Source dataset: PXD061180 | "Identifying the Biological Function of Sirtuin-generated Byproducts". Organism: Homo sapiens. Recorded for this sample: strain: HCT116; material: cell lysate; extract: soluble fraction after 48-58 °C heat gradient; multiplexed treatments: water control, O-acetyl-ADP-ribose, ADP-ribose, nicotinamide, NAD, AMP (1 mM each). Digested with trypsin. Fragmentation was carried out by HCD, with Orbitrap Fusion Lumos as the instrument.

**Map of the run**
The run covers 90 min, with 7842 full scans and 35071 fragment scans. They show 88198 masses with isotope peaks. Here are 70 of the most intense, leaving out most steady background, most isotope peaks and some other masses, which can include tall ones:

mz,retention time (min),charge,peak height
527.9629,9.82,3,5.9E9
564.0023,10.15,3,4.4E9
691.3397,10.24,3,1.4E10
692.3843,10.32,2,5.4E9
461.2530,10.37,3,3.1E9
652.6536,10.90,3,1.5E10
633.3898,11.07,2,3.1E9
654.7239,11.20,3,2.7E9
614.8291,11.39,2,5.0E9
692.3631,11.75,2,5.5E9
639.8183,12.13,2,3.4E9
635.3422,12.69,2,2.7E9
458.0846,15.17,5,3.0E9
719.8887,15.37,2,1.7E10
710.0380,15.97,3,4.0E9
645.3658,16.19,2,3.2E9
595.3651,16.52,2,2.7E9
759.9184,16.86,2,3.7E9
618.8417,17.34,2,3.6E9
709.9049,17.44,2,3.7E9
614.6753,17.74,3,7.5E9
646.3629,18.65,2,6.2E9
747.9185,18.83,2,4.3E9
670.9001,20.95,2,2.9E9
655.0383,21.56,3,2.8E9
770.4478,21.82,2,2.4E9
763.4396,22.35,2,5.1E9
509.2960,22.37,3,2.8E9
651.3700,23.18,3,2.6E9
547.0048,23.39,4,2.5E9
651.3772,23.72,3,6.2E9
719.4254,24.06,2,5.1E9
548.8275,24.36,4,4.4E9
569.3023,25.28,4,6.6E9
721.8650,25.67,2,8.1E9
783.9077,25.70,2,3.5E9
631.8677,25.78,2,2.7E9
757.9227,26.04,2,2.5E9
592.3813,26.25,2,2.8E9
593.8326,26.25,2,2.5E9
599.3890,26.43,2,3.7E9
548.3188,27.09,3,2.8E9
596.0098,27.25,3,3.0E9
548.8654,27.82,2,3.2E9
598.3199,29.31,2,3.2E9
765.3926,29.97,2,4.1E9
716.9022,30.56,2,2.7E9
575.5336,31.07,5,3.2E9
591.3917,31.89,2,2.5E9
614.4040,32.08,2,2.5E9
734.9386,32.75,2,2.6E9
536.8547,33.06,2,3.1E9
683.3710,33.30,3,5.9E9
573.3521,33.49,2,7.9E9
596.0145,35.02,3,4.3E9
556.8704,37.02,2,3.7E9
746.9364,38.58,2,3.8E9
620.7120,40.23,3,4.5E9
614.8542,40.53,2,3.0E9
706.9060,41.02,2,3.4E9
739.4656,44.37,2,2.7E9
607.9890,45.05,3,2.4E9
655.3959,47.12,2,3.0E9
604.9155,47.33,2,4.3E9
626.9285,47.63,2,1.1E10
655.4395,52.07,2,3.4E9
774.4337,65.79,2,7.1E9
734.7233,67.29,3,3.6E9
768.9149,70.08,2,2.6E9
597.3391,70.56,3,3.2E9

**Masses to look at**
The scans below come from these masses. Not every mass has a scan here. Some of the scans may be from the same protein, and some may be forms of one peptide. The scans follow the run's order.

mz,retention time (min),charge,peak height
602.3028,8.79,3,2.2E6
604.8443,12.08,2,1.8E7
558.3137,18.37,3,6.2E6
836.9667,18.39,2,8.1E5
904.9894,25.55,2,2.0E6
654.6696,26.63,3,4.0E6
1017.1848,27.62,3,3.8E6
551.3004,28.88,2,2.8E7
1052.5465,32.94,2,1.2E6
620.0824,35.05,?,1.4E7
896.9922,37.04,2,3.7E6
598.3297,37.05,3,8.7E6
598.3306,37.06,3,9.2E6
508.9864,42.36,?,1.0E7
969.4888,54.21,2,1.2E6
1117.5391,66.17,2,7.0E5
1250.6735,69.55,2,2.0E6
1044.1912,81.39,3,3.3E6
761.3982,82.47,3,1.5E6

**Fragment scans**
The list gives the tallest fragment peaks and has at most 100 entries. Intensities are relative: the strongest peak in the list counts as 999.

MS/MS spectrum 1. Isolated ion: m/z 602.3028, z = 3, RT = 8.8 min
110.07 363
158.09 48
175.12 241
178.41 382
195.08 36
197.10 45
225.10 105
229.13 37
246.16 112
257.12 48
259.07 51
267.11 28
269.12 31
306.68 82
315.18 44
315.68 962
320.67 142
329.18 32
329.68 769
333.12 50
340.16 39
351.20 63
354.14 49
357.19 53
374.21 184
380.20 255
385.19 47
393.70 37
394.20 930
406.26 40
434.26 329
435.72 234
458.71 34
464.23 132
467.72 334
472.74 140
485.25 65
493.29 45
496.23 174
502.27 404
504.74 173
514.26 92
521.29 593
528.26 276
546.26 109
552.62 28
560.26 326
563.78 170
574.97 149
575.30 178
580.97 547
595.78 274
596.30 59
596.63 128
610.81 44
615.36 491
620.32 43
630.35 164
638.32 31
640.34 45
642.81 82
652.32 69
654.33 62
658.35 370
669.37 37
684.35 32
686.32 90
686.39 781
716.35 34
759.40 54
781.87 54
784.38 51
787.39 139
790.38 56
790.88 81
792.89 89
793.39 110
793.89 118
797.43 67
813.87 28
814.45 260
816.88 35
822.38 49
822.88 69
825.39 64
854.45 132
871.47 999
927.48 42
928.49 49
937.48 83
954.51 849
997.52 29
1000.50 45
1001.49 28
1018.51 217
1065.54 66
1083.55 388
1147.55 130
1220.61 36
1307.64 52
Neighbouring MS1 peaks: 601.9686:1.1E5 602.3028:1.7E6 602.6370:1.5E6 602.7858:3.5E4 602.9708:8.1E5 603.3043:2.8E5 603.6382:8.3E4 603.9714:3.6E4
Peptide call: [TMTpro]-ESHEM[Oxidation]GQALQQAR
Chance of being right: 0.99
Assignments:
  871.47 y8
  394.20 b4^2
  954.51 y9-CH4SO
  686.39 y6
  329.68 b3^2
  521.29 b2
  580.97 precursor-CH4SO^3
  615.36 y5
  502.27 y4
  1083.55 y10-CH4SO
  658.35 b3
  110.07 imm H
  467.72 b5^2
  434.26 b1
  560.26 b7^2
  595.78 b8^2
  814.45 y7
  175.12 y1
  1018.51 y9
  374.21 y3
  496.23 b6^2
  630.35 a3
  320.67 b3-H2O^2
  787.39 b4
  854.45 y8-NH3
  1147.55 y10
  596.63 precursor-NH3^3
  246.16 y2
  225.10 int SH
  686.32 y12^2
  642.81 y11^2
  652.32 b9^2
  797.43 y7-NH3
  485.25 y4-NH3
  654.33 y12-CH4SO^2
  596.30 precursor-H2O^3
  759.40 a4
  357.19 y3-NH3
  1307.64 y12-CH4SO
  333.12 int M[Oxidation]GQ
  354.14 int SHE
  158.09 y1-NH3
  257.12 int QQ
  385.19 b4-H2O^2
  640.34 b3-H2O
  493.29 a2
  197.10 int SH-CO
  610.81 y11-CH4SO^2
  406.26 a1
  229.13 y2-NH3
  669.37 y6-NH3
  1220.61 y11-CH4SO
  716.35 b10^2
  458.71 b5-H2O^2
  1001.49 y9-NH3
  267.11 int HE

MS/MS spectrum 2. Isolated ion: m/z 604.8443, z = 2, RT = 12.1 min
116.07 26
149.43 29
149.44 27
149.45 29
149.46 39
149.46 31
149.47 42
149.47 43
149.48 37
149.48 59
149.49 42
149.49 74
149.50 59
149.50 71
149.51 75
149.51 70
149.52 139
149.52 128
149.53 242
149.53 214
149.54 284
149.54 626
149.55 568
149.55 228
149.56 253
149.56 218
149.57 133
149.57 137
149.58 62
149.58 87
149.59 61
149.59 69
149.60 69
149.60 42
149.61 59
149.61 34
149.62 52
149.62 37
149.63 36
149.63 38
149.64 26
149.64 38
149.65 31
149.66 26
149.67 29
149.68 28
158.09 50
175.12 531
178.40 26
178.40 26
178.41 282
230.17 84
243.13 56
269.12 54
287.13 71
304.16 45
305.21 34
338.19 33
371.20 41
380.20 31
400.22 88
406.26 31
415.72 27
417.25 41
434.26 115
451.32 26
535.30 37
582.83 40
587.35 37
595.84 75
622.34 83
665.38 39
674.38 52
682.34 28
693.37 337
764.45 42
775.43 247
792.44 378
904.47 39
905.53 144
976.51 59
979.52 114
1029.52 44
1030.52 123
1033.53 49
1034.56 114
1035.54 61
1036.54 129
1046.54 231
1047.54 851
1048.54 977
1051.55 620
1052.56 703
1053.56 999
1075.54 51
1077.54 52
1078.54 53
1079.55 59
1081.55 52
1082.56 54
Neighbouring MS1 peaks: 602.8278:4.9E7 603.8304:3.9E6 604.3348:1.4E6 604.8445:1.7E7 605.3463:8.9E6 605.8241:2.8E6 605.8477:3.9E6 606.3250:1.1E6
Peptide call: [TMTpro]-ETSAVLER
Chance of being right: 0.99
Assignments:
  175.12 y1
  792.44 b5
  693.37 b4
  775.43 y7
  905.53 b6
  434.26 b1
  1034.56 b7
  400.22 y3-NH3
  622.34 b3
  595.84 precursor-H2O^2
  287.13 y2-NH3
  674.38 y6
  158.09 y1-NH3
  304.16 y2
  764.45 a5
  417.25 y3
  665.38 a4
  535.30 b2
  587.35 y5
  305.21 intact tag
  406.26 a1

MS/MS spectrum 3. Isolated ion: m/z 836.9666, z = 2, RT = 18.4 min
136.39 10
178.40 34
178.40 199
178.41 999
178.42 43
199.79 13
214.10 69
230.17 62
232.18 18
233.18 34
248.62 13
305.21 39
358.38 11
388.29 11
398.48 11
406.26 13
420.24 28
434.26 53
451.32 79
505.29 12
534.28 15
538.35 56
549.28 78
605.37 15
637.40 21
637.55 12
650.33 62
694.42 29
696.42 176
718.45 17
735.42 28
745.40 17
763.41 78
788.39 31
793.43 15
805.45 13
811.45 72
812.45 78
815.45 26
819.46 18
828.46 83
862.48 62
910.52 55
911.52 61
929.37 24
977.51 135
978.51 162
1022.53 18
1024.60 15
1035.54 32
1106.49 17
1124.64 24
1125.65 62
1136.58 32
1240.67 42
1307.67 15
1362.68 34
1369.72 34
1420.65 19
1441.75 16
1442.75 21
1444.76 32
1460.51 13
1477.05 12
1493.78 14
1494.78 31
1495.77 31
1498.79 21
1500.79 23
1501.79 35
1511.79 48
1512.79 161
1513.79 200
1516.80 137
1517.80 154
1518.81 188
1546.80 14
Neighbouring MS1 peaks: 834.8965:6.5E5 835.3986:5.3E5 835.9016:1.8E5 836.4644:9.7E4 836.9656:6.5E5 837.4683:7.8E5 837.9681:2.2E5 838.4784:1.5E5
Peptide call: [TMTpro]-EDTIVDGTSK[TMTpro]
Chance of being right: 0.99
Assignments:
  696.42 y4
  978.51 b6 M+1
  977.51 b6
  451.32 y1
  549.28 b2
  763.41 b4
  811.45 y5
  650.33 b3
  862.48 b5
  911.52 y6 M+1
  538.35 y2
  910.52 y6
  434.26 b1
  305.21 intact tag
  735.42 a4
  1124.64 y8
  745.40 b4-H2O
  793.43 y5-H2O
  406.26 a1

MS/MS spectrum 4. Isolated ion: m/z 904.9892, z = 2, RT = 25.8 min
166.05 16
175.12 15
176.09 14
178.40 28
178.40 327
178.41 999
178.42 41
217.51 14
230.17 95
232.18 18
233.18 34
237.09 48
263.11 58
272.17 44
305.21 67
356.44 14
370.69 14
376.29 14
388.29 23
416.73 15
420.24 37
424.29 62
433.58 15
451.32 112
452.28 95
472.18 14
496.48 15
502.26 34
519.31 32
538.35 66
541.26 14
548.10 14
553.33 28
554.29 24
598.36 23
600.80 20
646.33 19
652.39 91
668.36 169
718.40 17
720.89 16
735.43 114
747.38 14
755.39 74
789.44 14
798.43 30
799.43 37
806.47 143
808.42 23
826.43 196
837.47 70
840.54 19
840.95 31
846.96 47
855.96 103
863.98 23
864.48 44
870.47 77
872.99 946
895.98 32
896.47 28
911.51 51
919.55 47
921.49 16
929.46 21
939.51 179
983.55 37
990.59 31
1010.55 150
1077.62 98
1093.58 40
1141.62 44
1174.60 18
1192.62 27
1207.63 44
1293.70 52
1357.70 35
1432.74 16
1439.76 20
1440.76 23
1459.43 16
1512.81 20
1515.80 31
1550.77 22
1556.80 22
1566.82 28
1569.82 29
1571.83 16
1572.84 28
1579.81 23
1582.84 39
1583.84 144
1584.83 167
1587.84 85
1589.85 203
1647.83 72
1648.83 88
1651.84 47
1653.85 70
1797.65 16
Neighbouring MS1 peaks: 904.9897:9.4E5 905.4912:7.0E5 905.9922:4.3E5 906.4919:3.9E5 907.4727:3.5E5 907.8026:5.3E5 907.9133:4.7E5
Peptide call: [TMTpro]-FTDSAIAM[Oxidation]NSK[TMTpro]
Chance of being right: 0.99
Assignments:
  872.99 precursor-CH4SO^2
  826.43 b5
  939.51 b6
  668.36 b3
  1010.55 b7
  806.47 y5-CH4SO
  735.43 y4-CH4SO
  451.32 y1
  1077.62 y8-CH4SO
  452.28 b1
  652.39 y3
  870.47 y5
  755.39 b4
  305.21 intact tag
  538.35 y2
  424.29 a1
  1293.70 y10-CH4SO
  911.51 a6
  919.55 y6-CH4SO
  1207.63 b9-CH4SO
  1141.62 y8
  1093.58 b8-CH4SO
  983.55 y6
  799.43 y4
  1357.70 y10
  895.98 precursor-H2O^2
  990.59 y7-CH4SO
  798.43 a5
  553.33 b2
  896.47 precursor-NH3^2
  808.42 b5-H2O
  921.49 b6-H2O

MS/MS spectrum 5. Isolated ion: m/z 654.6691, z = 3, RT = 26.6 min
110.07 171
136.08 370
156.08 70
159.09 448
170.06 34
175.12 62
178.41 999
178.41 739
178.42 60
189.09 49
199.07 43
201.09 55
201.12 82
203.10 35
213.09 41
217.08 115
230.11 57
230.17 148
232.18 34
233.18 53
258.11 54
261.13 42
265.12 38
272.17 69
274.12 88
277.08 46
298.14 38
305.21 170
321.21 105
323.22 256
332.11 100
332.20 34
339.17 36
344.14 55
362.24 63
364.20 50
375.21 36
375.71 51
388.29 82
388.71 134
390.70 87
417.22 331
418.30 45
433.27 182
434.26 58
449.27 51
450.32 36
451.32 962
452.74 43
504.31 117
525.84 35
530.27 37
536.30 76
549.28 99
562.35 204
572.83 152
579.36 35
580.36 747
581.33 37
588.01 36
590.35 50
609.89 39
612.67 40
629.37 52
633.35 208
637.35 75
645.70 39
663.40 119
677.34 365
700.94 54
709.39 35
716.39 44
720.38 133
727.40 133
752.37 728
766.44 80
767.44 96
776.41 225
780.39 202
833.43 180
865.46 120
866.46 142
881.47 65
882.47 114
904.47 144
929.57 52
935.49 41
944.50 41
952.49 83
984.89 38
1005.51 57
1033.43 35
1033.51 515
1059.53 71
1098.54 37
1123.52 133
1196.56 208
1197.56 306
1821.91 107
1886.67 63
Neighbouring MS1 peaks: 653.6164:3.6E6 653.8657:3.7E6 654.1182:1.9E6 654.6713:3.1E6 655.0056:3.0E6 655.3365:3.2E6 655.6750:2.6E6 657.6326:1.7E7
Peptide call: [TMTpro]-GSSTDISEDWEK[TMTpro]
Chance of being right: 0.99
Assignments:
  451.32 y1
  580.36 y2
  752.37 b5
  159.09 imm W
  1197.56 b9 M+1
  1196.56 b9
  562.35 y2-H2O
  305.21 intact tag
  865.46 b6
  332.11 int SED
  952.49 b7
  766.44 y3
  536.30 b3
  637.35 b4
  881.47 y4
  362.24 b1
  449.27 b2
  375.21 y3-NH3^2

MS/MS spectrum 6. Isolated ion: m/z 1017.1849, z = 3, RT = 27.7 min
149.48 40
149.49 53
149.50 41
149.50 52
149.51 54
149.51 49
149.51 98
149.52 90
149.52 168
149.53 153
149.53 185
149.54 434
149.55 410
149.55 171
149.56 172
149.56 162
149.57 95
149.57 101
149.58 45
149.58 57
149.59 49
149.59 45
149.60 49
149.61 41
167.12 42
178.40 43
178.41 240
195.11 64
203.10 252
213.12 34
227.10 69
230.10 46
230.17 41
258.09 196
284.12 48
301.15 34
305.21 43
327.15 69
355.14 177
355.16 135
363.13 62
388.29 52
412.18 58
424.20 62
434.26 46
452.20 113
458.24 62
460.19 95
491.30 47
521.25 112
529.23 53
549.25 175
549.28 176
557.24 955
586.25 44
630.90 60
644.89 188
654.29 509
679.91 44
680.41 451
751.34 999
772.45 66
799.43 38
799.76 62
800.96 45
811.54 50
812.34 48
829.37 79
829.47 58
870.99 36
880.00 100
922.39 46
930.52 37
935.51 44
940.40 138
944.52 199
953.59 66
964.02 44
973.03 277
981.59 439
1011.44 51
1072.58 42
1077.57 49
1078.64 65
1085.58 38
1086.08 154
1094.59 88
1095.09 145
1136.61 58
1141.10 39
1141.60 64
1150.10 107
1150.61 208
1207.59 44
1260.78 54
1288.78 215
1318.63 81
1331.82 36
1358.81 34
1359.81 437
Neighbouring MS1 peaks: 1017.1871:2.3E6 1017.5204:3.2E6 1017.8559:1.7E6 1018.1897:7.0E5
Peptide call: [TMTpro]-EDK[TMTpro]PPLAPSGGTEGPEQPPPPC[Carbamidomethyl]PS
Chance of being right: 0.99
Assignments:
  751.34 y7
  557.24 y5
  654.29 y6
  680.41 b7^2
  981.59 b3
  1359.81 b7
  973.03 b14^2
  203.10 y2
  1288.78 b6
  1150.61 b17^2 M+1
  944.52 b13^2
  258.09 int PC[Carbamidomethyl]
  644.89 b6^2
  355.14 int PPC[Carbamidomethyl]
  549.28 b2
  549.25 int PPPPC[Carbamidomethyl]
  1086.08 b16^2
  355.16 int PEQ
  452.20 int PPPC[Carbamidomethyl]
  1150.10 b17^2
  880.00 b12^2
  460.19 y4
  227.10 int PE
  953.59 a3
  772.45 b9^2
  1078.64 b4
  195.11 int PP
  1141.60 b17-NH3^2
  363.13 y3
  829.47 b11^2
  412.18 int GPEQ
  1260.78 a6
  529.23 int PSGGTE
  1077.57 b16-NH3^2
  284.12 int EGP
  491.30 b3^2
  230.10 int PC[Carbamidomethyl]-CO
  434.26 b1
  800.96 b10^2
  964.02 b14-H2O^2
  935.51 b13-H2O^2
  305.21 intact tag
  167.12 int PP-CO
  1141.10 b17-H2O^2
  1331.82 a7
  870.99 b12-H2O^2

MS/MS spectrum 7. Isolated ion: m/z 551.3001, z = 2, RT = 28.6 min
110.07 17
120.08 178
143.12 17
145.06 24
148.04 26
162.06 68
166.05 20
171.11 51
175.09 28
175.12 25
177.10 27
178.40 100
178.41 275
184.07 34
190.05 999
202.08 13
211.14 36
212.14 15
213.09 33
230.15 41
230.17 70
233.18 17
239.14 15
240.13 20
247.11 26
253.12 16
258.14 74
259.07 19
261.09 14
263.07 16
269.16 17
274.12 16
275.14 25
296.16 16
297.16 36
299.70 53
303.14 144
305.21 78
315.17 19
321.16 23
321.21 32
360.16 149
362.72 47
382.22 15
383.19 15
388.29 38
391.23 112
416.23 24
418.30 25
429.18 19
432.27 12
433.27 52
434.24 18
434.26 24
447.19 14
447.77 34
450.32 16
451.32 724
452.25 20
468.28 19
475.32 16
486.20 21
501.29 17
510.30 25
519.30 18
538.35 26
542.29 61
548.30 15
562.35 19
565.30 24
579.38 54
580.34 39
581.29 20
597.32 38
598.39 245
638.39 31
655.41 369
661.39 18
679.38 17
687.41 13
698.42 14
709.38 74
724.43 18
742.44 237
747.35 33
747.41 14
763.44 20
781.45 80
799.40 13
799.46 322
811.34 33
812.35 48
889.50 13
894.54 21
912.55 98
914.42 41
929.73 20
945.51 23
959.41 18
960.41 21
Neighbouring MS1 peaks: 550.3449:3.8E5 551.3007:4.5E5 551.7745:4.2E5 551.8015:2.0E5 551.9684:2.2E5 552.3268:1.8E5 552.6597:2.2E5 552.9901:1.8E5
Peptide call: [Acetyl]-M[Oxidation]LGSGFK[TMTpro]
Chance of being right: 0.99
Assignments:
  190.05 b1
  451.32 y1
  655.41 y3
  799.46 y5
  598.39 y2
  742.44 y4
  120.08 imm F
  360.16 b3
  303.14 b2
  391.23 y5-H2O^2
  912.55 y6
  781.45 y5-H2O
  305.21 intact tag
  258.14 int LGS
  162.06 a1
  542.29 precursor-H2O^2
  171.11 int LG
  362.72 y4-H2O^2
  447.77 y6-H2O^2
  184.07 int GSG-H2O
  638.39 y3-NH3
  275.14 a2
  145.06 int GS
  486.20 b5-H2O
  894.54 y6-H2O
  240.13 int LGS-H2O
  315.17 int LGSG
  429.18 b4-H2O
  724.43 y4-H2O
  519.30 precursor-CH4SO^2
  143.12 int LG-CO
  296.16 b3-CH4SO
  383.19 b4-CH4SO
  239.14 b2-CH4SO
  447.19 b4
  202.08 int GSG

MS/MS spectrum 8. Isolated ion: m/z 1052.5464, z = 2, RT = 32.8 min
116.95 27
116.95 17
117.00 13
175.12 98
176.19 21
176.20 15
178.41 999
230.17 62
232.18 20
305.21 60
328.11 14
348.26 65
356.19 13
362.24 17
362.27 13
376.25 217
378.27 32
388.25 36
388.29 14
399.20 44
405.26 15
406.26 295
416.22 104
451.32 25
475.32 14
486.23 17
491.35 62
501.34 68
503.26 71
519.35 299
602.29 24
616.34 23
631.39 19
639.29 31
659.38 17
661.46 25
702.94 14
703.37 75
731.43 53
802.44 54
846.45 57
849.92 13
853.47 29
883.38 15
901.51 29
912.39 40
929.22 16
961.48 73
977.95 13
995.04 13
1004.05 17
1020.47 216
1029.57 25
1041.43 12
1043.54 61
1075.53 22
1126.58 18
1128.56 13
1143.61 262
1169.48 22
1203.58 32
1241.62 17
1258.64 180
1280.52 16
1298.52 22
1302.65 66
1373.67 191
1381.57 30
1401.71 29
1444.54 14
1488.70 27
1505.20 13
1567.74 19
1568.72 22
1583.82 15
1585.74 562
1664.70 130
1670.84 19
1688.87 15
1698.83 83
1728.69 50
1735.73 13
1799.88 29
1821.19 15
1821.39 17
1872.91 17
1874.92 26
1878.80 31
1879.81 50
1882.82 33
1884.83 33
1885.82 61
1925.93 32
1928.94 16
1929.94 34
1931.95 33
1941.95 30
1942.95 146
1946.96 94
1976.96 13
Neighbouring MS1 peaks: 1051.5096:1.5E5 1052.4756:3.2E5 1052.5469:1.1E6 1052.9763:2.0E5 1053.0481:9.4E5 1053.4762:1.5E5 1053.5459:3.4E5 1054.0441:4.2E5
Peptide call: [TMTpro]-TIPDDDNQVVSLSPGSR
Chance of being right: 0.99
Assignments:
  1585.74 y15
  519.35 b2
  406.26 b1
  1143.61 y11
  1373.67 y13
  1258.64 y12
  416.22 y4
  175.12 y1
  1698.83 y16
  703.37 y7
  961.48 b6
  503.26 y5
  501.34 b2-H2O
  1302.65 b9
  491.35 a2
  1043.54 precursor-H2O^2
  305.21 intact tag
  846.45 b5
  802.44 y8
  731.43 b4
  399.20 y4-NH3
  1203.58 b8
  378.27 a1
  901.51 y9
  1401.71 b10
  1488.70 y14
  1029.57 y10
  616.34 y6
  1568.72 y15-NH3
  1075.53 b7
  1567.74 y15-H2O
  1670.84 b13-H2O
  1126.58 y11-NH3
  1241.62 y12-NH3
  486.23 y5-NH3
  1688.87 b13
  1583.82 b12-H2O
  328.11 int PDD
  849.92 y16^2

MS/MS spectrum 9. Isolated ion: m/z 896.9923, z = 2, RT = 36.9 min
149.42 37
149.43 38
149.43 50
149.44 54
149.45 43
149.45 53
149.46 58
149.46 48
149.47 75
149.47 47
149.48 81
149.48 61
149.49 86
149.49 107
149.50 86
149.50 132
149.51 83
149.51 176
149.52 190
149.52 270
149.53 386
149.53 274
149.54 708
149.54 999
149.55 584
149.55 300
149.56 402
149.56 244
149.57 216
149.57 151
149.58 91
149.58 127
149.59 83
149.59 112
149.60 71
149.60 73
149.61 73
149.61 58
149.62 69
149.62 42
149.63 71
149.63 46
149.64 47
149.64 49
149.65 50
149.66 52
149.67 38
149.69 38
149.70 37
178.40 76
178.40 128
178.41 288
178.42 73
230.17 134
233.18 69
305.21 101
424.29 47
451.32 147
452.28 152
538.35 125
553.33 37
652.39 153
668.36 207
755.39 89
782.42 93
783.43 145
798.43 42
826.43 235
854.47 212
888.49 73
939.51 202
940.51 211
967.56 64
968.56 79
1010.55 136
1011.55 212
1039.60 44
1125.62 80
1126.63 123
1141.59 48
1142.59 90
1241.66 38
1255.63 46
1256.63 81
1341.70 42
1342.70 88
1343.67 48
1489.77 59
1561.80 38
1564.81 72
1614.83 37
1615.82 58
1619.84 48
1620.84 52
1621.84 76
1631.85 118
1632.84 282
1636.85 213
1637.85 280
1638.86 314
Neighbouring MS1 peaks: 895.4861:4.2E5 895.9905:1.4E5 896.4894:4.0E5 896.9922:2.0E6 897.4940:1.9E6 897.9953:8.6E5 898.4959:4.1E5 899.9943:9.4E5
Relative to scan 4, this peptide measures about 15.99 Da lighter. The peaks in common include that scan's b3, b4, b5, b6, b7, y1, y2 and y3. Shifted by that mass: that scan's y4 to 783.43, y5 to 854.47, y6 to 967.56, y8 to 1125.62, y10 to 1341.70.
Peptide call: [TMTpro]-FTDSAIAMNSK[TMTpro]
Chance of being right: 0.99
Assignments:
  826.43 b5
  854.47 y5
  940.51 b6 M+1
  668.36 b3
  939.51 b6
  652.39 y3
  452.28 b1
  451.32 y1
  783.43 y4
  1010.55 b7
  538.35 y2
  305.21 intact tag
  755.39 b4
  1125.62 y8
  967.56 y6
  1141.59 b8
  424.29 a1
  1255.63 b9
  1341.70 y10
  798.43 a5
  553.33 b2

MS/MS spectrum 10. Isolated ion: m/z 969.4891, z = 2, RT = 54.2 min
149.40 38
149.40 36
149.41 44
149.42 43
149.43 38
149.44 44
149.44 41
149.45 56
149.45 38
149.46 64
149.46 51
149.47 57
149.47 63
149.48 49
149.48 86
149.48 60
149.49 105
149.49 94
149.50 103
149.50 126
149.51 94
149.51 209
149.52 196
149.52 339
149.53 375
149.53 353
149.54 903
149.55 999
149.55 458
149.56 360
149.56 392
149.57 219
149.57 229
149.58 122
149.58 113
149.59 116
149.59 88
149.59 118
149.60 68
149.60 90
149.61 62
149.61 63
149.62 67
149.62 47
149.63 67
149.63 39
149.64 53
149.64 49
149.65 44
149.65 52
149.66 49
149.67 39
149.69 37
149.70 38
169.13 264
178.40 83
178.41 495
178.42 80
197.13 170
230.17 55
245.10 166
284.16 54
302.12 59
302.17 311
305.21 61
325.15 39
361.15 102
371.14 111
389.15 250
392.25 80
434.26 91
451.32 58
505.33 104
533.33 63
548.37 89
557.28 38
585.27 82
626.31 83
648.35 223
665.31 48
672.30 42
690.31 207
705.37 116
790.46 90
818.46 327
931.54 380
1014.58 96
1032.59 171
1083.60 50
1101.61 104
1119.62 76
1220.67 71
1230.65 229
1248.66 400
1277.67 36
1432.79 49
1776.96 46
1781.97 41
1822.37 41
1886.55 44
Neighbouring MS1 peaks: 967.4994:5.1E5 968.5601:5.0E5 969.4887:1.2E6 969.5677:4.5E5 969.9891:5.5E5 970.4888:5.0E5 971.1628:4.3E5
Peptide call: [TMTpro]-EVDGLLTSEPM[Oxidation]GSPVS
Chance of being right: 0.98
Assignments:
  1248.66 b9
  931.54 b6
  818.46 b5
  302.17 y3
  389.15 int PM[Oxidation]GS
  1230.65 b9-H2O
  648.35 b3
  690.31 y7
  1032.59 b7
  705.37 b4
  505.33 a2
  1101.61 b8-H2O
  1014.58 b7-H2O
  434.26 b1
  790.46 a5
  626.31 y7-CH4SO
  585.27 int PM[Oxidation]GSPV
  1119.62 b8
  1220.67 a9
  533.33 b2
  305.21 intact tag
  302.12 int PM[Oxidation]G
  284.16 y3-H2O
  672.30 y7-H2O

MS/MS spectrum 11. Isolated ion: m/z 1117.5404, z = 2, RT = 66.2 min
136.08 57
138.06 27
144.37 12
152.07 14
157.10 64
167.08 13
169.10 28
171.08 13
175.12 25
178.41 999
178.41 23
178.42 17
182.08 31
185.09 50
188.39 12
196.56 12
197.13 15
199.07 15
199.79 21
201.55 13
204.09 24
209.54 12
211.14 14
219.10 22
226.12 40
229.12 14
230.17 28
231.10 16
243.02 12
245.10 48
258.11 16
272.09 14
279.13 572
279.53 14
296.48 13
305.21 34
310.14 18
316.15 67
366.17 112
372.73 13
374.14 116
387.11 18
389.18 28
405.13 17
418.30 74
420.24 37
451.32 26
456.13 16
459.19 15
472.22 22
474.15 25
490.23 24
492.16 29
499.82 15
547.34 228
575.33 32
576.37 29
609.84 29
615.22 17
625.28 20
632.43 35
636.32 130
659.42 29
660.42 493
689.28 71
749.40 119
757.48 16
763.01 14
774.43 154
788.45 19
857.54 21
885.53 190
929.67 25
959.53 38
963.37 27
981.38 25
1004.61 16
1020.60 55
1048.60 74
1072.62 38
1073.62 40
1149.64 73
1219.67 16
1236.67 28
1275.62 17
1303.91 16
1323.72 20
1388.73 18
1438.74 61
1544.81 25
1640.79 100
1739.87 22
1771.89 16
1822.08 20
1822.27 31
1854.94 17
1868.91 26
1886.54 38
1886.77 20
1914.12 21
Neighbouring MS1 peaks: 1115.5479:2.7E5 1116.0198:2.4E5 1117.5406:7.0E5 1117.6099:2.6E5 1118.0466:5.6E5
Peptide call: [TMTpro]-LELPQYTSSDSDVESPY
Chance of being right: 0.99
Assignments:
  279.13 y2
  660.42 b3
  547.34 b2
  885.53 b5
  366.17 y3
  1640.79 b12
  1048.60 b6
  418.30 b1
  1149.64 b7
  316.15 int VES
  1438.74 b10
  136.08 imm Y
  1020.60 a6
  632.43 a3
  305.21 intact tag
  182.08 y1
  1236.67 b8
  389.18 int PQY
  1868.91 b14
  490.23 int PQYT
  1739.87 b13
  857.54 a5
  1323.72 b9
  405.13 int SDSD
  757.48 b4

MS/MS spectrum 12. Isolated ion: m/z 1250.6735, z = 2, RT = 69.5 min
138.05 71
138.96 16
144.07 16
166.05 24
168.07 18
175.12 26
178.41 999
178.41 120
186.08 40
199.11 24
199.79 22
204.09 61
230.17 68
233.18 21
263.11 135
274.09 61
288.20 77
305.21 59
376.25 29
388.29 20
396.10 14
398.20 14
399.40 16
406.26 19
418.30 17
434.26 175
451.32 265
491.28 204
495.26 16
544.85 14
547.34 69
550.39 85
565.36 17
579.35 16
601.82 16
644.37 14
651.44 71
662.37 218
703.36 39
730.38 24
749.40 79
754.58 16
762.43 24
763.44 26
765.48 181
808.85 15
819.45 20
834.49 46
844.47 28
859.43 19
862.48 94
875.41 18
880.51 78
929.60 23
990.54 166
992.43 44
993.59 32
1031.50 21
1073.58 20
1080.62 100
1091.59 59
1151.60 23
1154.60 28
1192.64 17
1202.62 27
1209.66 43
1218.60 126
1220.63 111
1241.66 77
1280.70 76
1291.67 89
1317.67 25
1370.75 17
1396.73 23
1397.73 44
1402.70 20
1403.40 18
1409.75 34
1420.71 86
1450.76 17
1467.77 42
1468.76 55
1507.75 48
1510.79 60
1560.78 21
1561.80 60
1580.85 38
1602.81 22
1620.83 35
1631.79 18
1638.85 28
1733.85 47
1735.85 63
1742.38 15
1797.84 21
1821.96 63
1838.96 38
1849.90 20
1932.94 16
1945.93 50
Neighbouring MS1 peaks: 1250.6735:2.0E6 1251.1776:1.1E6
Peptide call: [TMTpro]-ELDSLQTEAESLDNTVK[TMTpro]
Chance of being right: 0.99
Assignments:
  451.32 y1
  662.37 b3
  765.48 y4
  434.26 b1
  990.54 b6
  1220.63 b8
  1080.62 y7
  862.48 b5
  1291.67 b9
  1420.71 b10
  550.39 y2
  749.40 b4
  880.51 y5
  1241.66 precursor-H2O^2
  1280.70 y9
  651.44 y3
  547.34 b2
  1735.85 b13
  1510.79 y11
  1091.59 b7
  305.21 intact tag
  1507.75 b11
  834.49 a5
  1209.66 y8
  1838.96 y14
  1620.83 b12
  1409.75 y10
  993.59 y6
  844.47 b5-H2O
  1638.85 y12
  1202.62 b8-H2O
  1602.81 b12-H2O
  1849.90 b14
  1073.58 b7-H2O
  1402.70 b10-H2O
  406.26 a1
  1192.64 y8-NH3
  1932.94 b15-H2O

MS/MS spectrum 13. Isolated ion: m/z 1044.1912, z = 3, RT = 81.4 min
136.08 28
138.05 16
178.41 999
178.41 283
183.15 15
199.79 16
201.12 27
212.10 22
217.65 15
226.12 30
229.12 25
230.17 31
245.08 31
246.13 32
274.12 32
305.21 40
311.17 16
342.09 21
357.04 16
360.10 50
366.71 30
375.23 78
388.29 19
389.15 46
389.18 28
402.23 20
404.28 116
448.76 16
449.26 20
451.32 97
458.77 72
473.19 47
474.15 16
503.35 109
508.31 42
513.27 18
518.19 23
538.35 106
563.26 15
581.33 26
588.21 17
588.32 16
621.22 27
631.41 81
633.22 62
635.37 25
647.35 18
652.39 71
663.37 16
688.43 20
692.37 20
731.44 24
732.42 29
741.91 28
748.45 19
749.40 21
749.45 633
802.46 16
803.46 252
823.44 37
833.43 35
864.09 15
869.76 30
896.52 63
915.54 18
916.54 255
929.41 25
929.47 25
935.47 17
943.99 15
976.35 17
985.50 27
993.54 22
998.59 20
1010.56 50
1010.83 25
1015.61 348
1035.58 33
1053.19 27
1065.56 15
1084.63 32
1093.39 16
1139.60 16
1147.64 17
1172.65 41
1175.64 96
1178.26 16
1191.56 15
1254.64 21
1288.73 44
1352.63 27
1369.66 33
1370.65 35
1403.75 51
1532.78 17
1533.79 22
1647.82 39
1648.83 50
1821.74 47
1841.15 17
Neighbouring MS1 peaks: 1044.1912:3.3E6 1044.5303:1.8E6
Peptide call: [TMTpro]-VVQGDLVC[Carbamidomethyl]LDEDIDDENFPNSK[TMTpro] isolated at M+1
Chance of being right: 0.99
Assignments:
  749.45 y4
  1015.61 b7
  916.54 b6
  803.46 b5
  404.28 b1
  503.35 b2
  538.35 y2
  451.32 y1
  1175.64 b8
  631.41 b3
  375.23 y4^2
  652.39 y3
  896.52 y5
  1403.75 b10
  360.10 int DED
  1648.83 b12 M+1
  1010.56 y6
  473.19 int LDED
  389.15 int C[Carbamidomethyl]LD
  1288.73 b9
  305.21 intact tag
  1647.82 b12
  1370.65 y9 M+1
  1369.66 y9
  246.13 int C[Carbamidomethyl]L-CO
  274.12 int C[Carbamidomethyl]L
  245.08 int DE
  366.71 y4-NH3^2
  732.42 y4-NH3
  1352.63 y9-NH3
  201.12 int DL-CO
  229.12 int DL
  635.37 y3-NH3
  731.44 y4-H2O
  518.19 int C[Carbamidomethyl]LDE
  1533.79 b11 M+1
  993.54 y6-NH3
  212.10 int PN
  1254.64 y8
  342.09 int DED-H2O
  688.43 b4
  998.59 b7-NH3
  449.26 y5^2 M+1
  1147.64 a8
  1532.78 b11
  448.76 y5^2
  1139.60 y7
  474.15 int DDEN

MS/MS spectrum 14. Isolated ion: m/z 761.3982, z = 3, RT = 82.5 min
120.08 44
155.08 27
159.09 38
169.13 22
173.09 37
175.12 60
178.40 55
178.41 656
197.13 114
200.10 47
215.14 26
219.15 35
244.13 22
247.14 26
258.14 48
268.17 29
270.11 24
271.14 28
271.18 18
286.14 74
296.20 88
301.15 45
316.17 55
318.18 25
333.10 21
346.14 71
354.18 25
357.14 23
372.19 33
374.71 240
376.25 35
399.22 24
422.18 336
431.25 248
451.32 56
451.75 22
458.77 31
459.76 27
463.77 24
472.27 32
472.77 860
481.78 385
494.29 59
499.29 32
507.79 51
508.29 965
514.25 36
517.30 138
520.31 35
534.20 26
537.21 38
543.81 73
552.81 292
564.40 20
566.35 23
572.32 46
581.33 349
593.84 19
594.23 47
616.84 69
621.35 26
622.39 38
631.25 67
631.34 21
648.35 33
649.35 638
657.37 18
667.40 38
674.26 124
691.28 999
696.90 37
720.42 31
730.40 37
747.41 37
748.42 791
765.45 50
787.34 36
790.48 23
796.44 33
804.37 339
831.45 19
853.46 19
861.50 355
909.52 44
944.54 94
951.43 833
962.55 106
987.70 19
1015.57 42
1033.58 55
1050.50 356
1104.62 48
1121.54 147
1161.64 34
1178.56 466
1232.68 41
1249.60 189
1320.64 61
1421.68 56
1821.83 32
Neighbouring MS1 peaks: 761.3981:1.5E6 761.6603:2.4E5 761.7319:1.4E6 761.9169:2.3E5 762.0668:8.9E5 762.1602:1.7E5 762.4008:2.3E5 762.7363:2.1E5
Peptide call: [TMTpro]-AGSEVLTAAGAVFLPGDSC[Carbamidomethyl]R
Chance of being right: 0.99
Assignments:
  691.28 y6
  951.43 y8
  748.42 b5
  649.35 b4
  1178.56 y11
  1050.50 y9
  861.50 b6
  804.37 y7
  422.18 y3
  1249.60 y12
  1121.54 y10
  674.26 y6-NH3
  197.13 int LT-H2O
  962.55 b7
  944.54 b7-H2O
  346.14 y6^2
  1320.64 y13
  175.12 y1
  1421.68 y14
  1033.58 b8
  1104.62 b9
  594.23 y5
  200.10 int AAG
  301.15 int TAAG
  120.08 imm F
  1015.57 b8-H2O
  1232.68 b11
  537.21 y4
  173.09 int TA
  730.40 b5-H2O
  787.34 y7-NH3
  219.15 int VF-CO
  520.31 b3
  376.25 b1
  1161.64 b10
  720.42 a5
  268.17 int LPG
  271.14 int AAGA
  155.08 int PG
  247.14 int VF
  215.14 int LT
  621.35 a4
  318.18 int AVF
  270.11 int PGD
  357.14 int PGDS
  244.13 int TAA
  631.34 b4-H2O

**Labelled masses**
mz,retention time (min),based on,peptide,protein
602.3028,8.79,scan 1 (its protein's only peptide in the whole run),[TMTpro]-ESHEM[Oxidation]GQALQQAR,SPAG5 (rests on one peptide)
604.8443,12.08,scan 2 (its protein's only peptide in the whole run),[TMTpro]-ETSAVLER,PHACTR2 (rests on one peptide)
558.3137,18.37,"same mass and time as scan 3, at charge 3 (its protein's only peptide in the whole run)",[TMTpro]-EDTIVDGTSK[TMTpro],PUS7L (rests on one peptide)
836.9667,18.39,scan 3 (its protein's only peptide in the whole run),[TMTpro]-EDTIVDGTSK[TMTpro],PUS7L (rests on one peptide)
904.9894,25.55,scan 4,[TMTpro]-FTDSAIAM[Oxidation]NSK[TMTpro],ATXN2L
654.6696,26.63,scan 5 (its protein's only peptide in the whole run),[TMTpro]-GSSTDISEDWEK[TMTpro],BSDC1 (rests on one peptide)
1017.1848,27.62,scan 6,[TMTpro]-EDK[TMTpro]PPLAPSGGTEGPEQPPPPC[Carbamidomethyl]PS,ATXN2L
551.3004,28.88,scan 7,[Acetyl]-M[Oxidation]LGSGFK[TMTpro],IST1
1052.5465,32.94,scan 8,[TMTpro]-TIPDDDNQVVSLSPGSR,LAMB1
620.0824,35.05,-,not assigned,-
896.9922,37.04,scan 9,[TMTpro]-FTDSAIAMNSK[TMTpro],ATXN2L
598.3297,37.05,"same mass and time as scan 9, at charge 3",[TMTpro]-FTDSAIAMNSK[TMTpro],ATXN2L
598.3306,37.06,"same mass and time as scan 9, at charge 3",[TMTpro]-FTDSAIAMNSK[TMTpro],ATXN2L
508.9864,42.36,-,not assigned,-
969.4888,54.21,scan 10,[TMTpro]-EVDGLLTSEPM[Oxidation]GSPVS,ATXN2L
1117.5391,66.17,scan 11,[TMTpro]-LELPQYTSSDSDVESPY,LAMB1
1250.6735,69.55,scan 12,[TMTpro]-ELDSLQTEAESLDNTVK[TMTpro],LAMB1
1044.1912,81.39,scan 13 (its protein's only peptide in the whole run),[TMTpro]-VVQGDLVC[Carbamidomethyl]LDEDIDDENFPNSK[TMTpro] isolated at M+1,PUS7L (rests on one peptide)
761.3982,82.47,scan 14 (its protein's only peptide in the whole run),[TMTpro]-AGSEVLTAAGAVFLPGDSC[Carbamidomethyl]R,TYSND1 (rests on one peptide)

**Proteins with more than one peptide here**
- Scans 3 and 13: 2 peptides of Pseudouridylate synthase PUS7L (PUS7L, Q9H0K6). These scans cover residues 108-117 and 554-575 of its 701 residues.
- Scans 4, 6, 9 and 10: 3 peptides of Ataxin-2-like protein (ATXN2L, Q8WWM7). These scans cover residues 208-218, 582-597 and 607-630 of its 1075 residues.
- Scans 8, 11 and 12: 3 peptides of Laminin subunit beta-1 (LAMB1, P07942). These scans cover residues 646-662, 682-698 and 1284-1300 of its 1786 residues.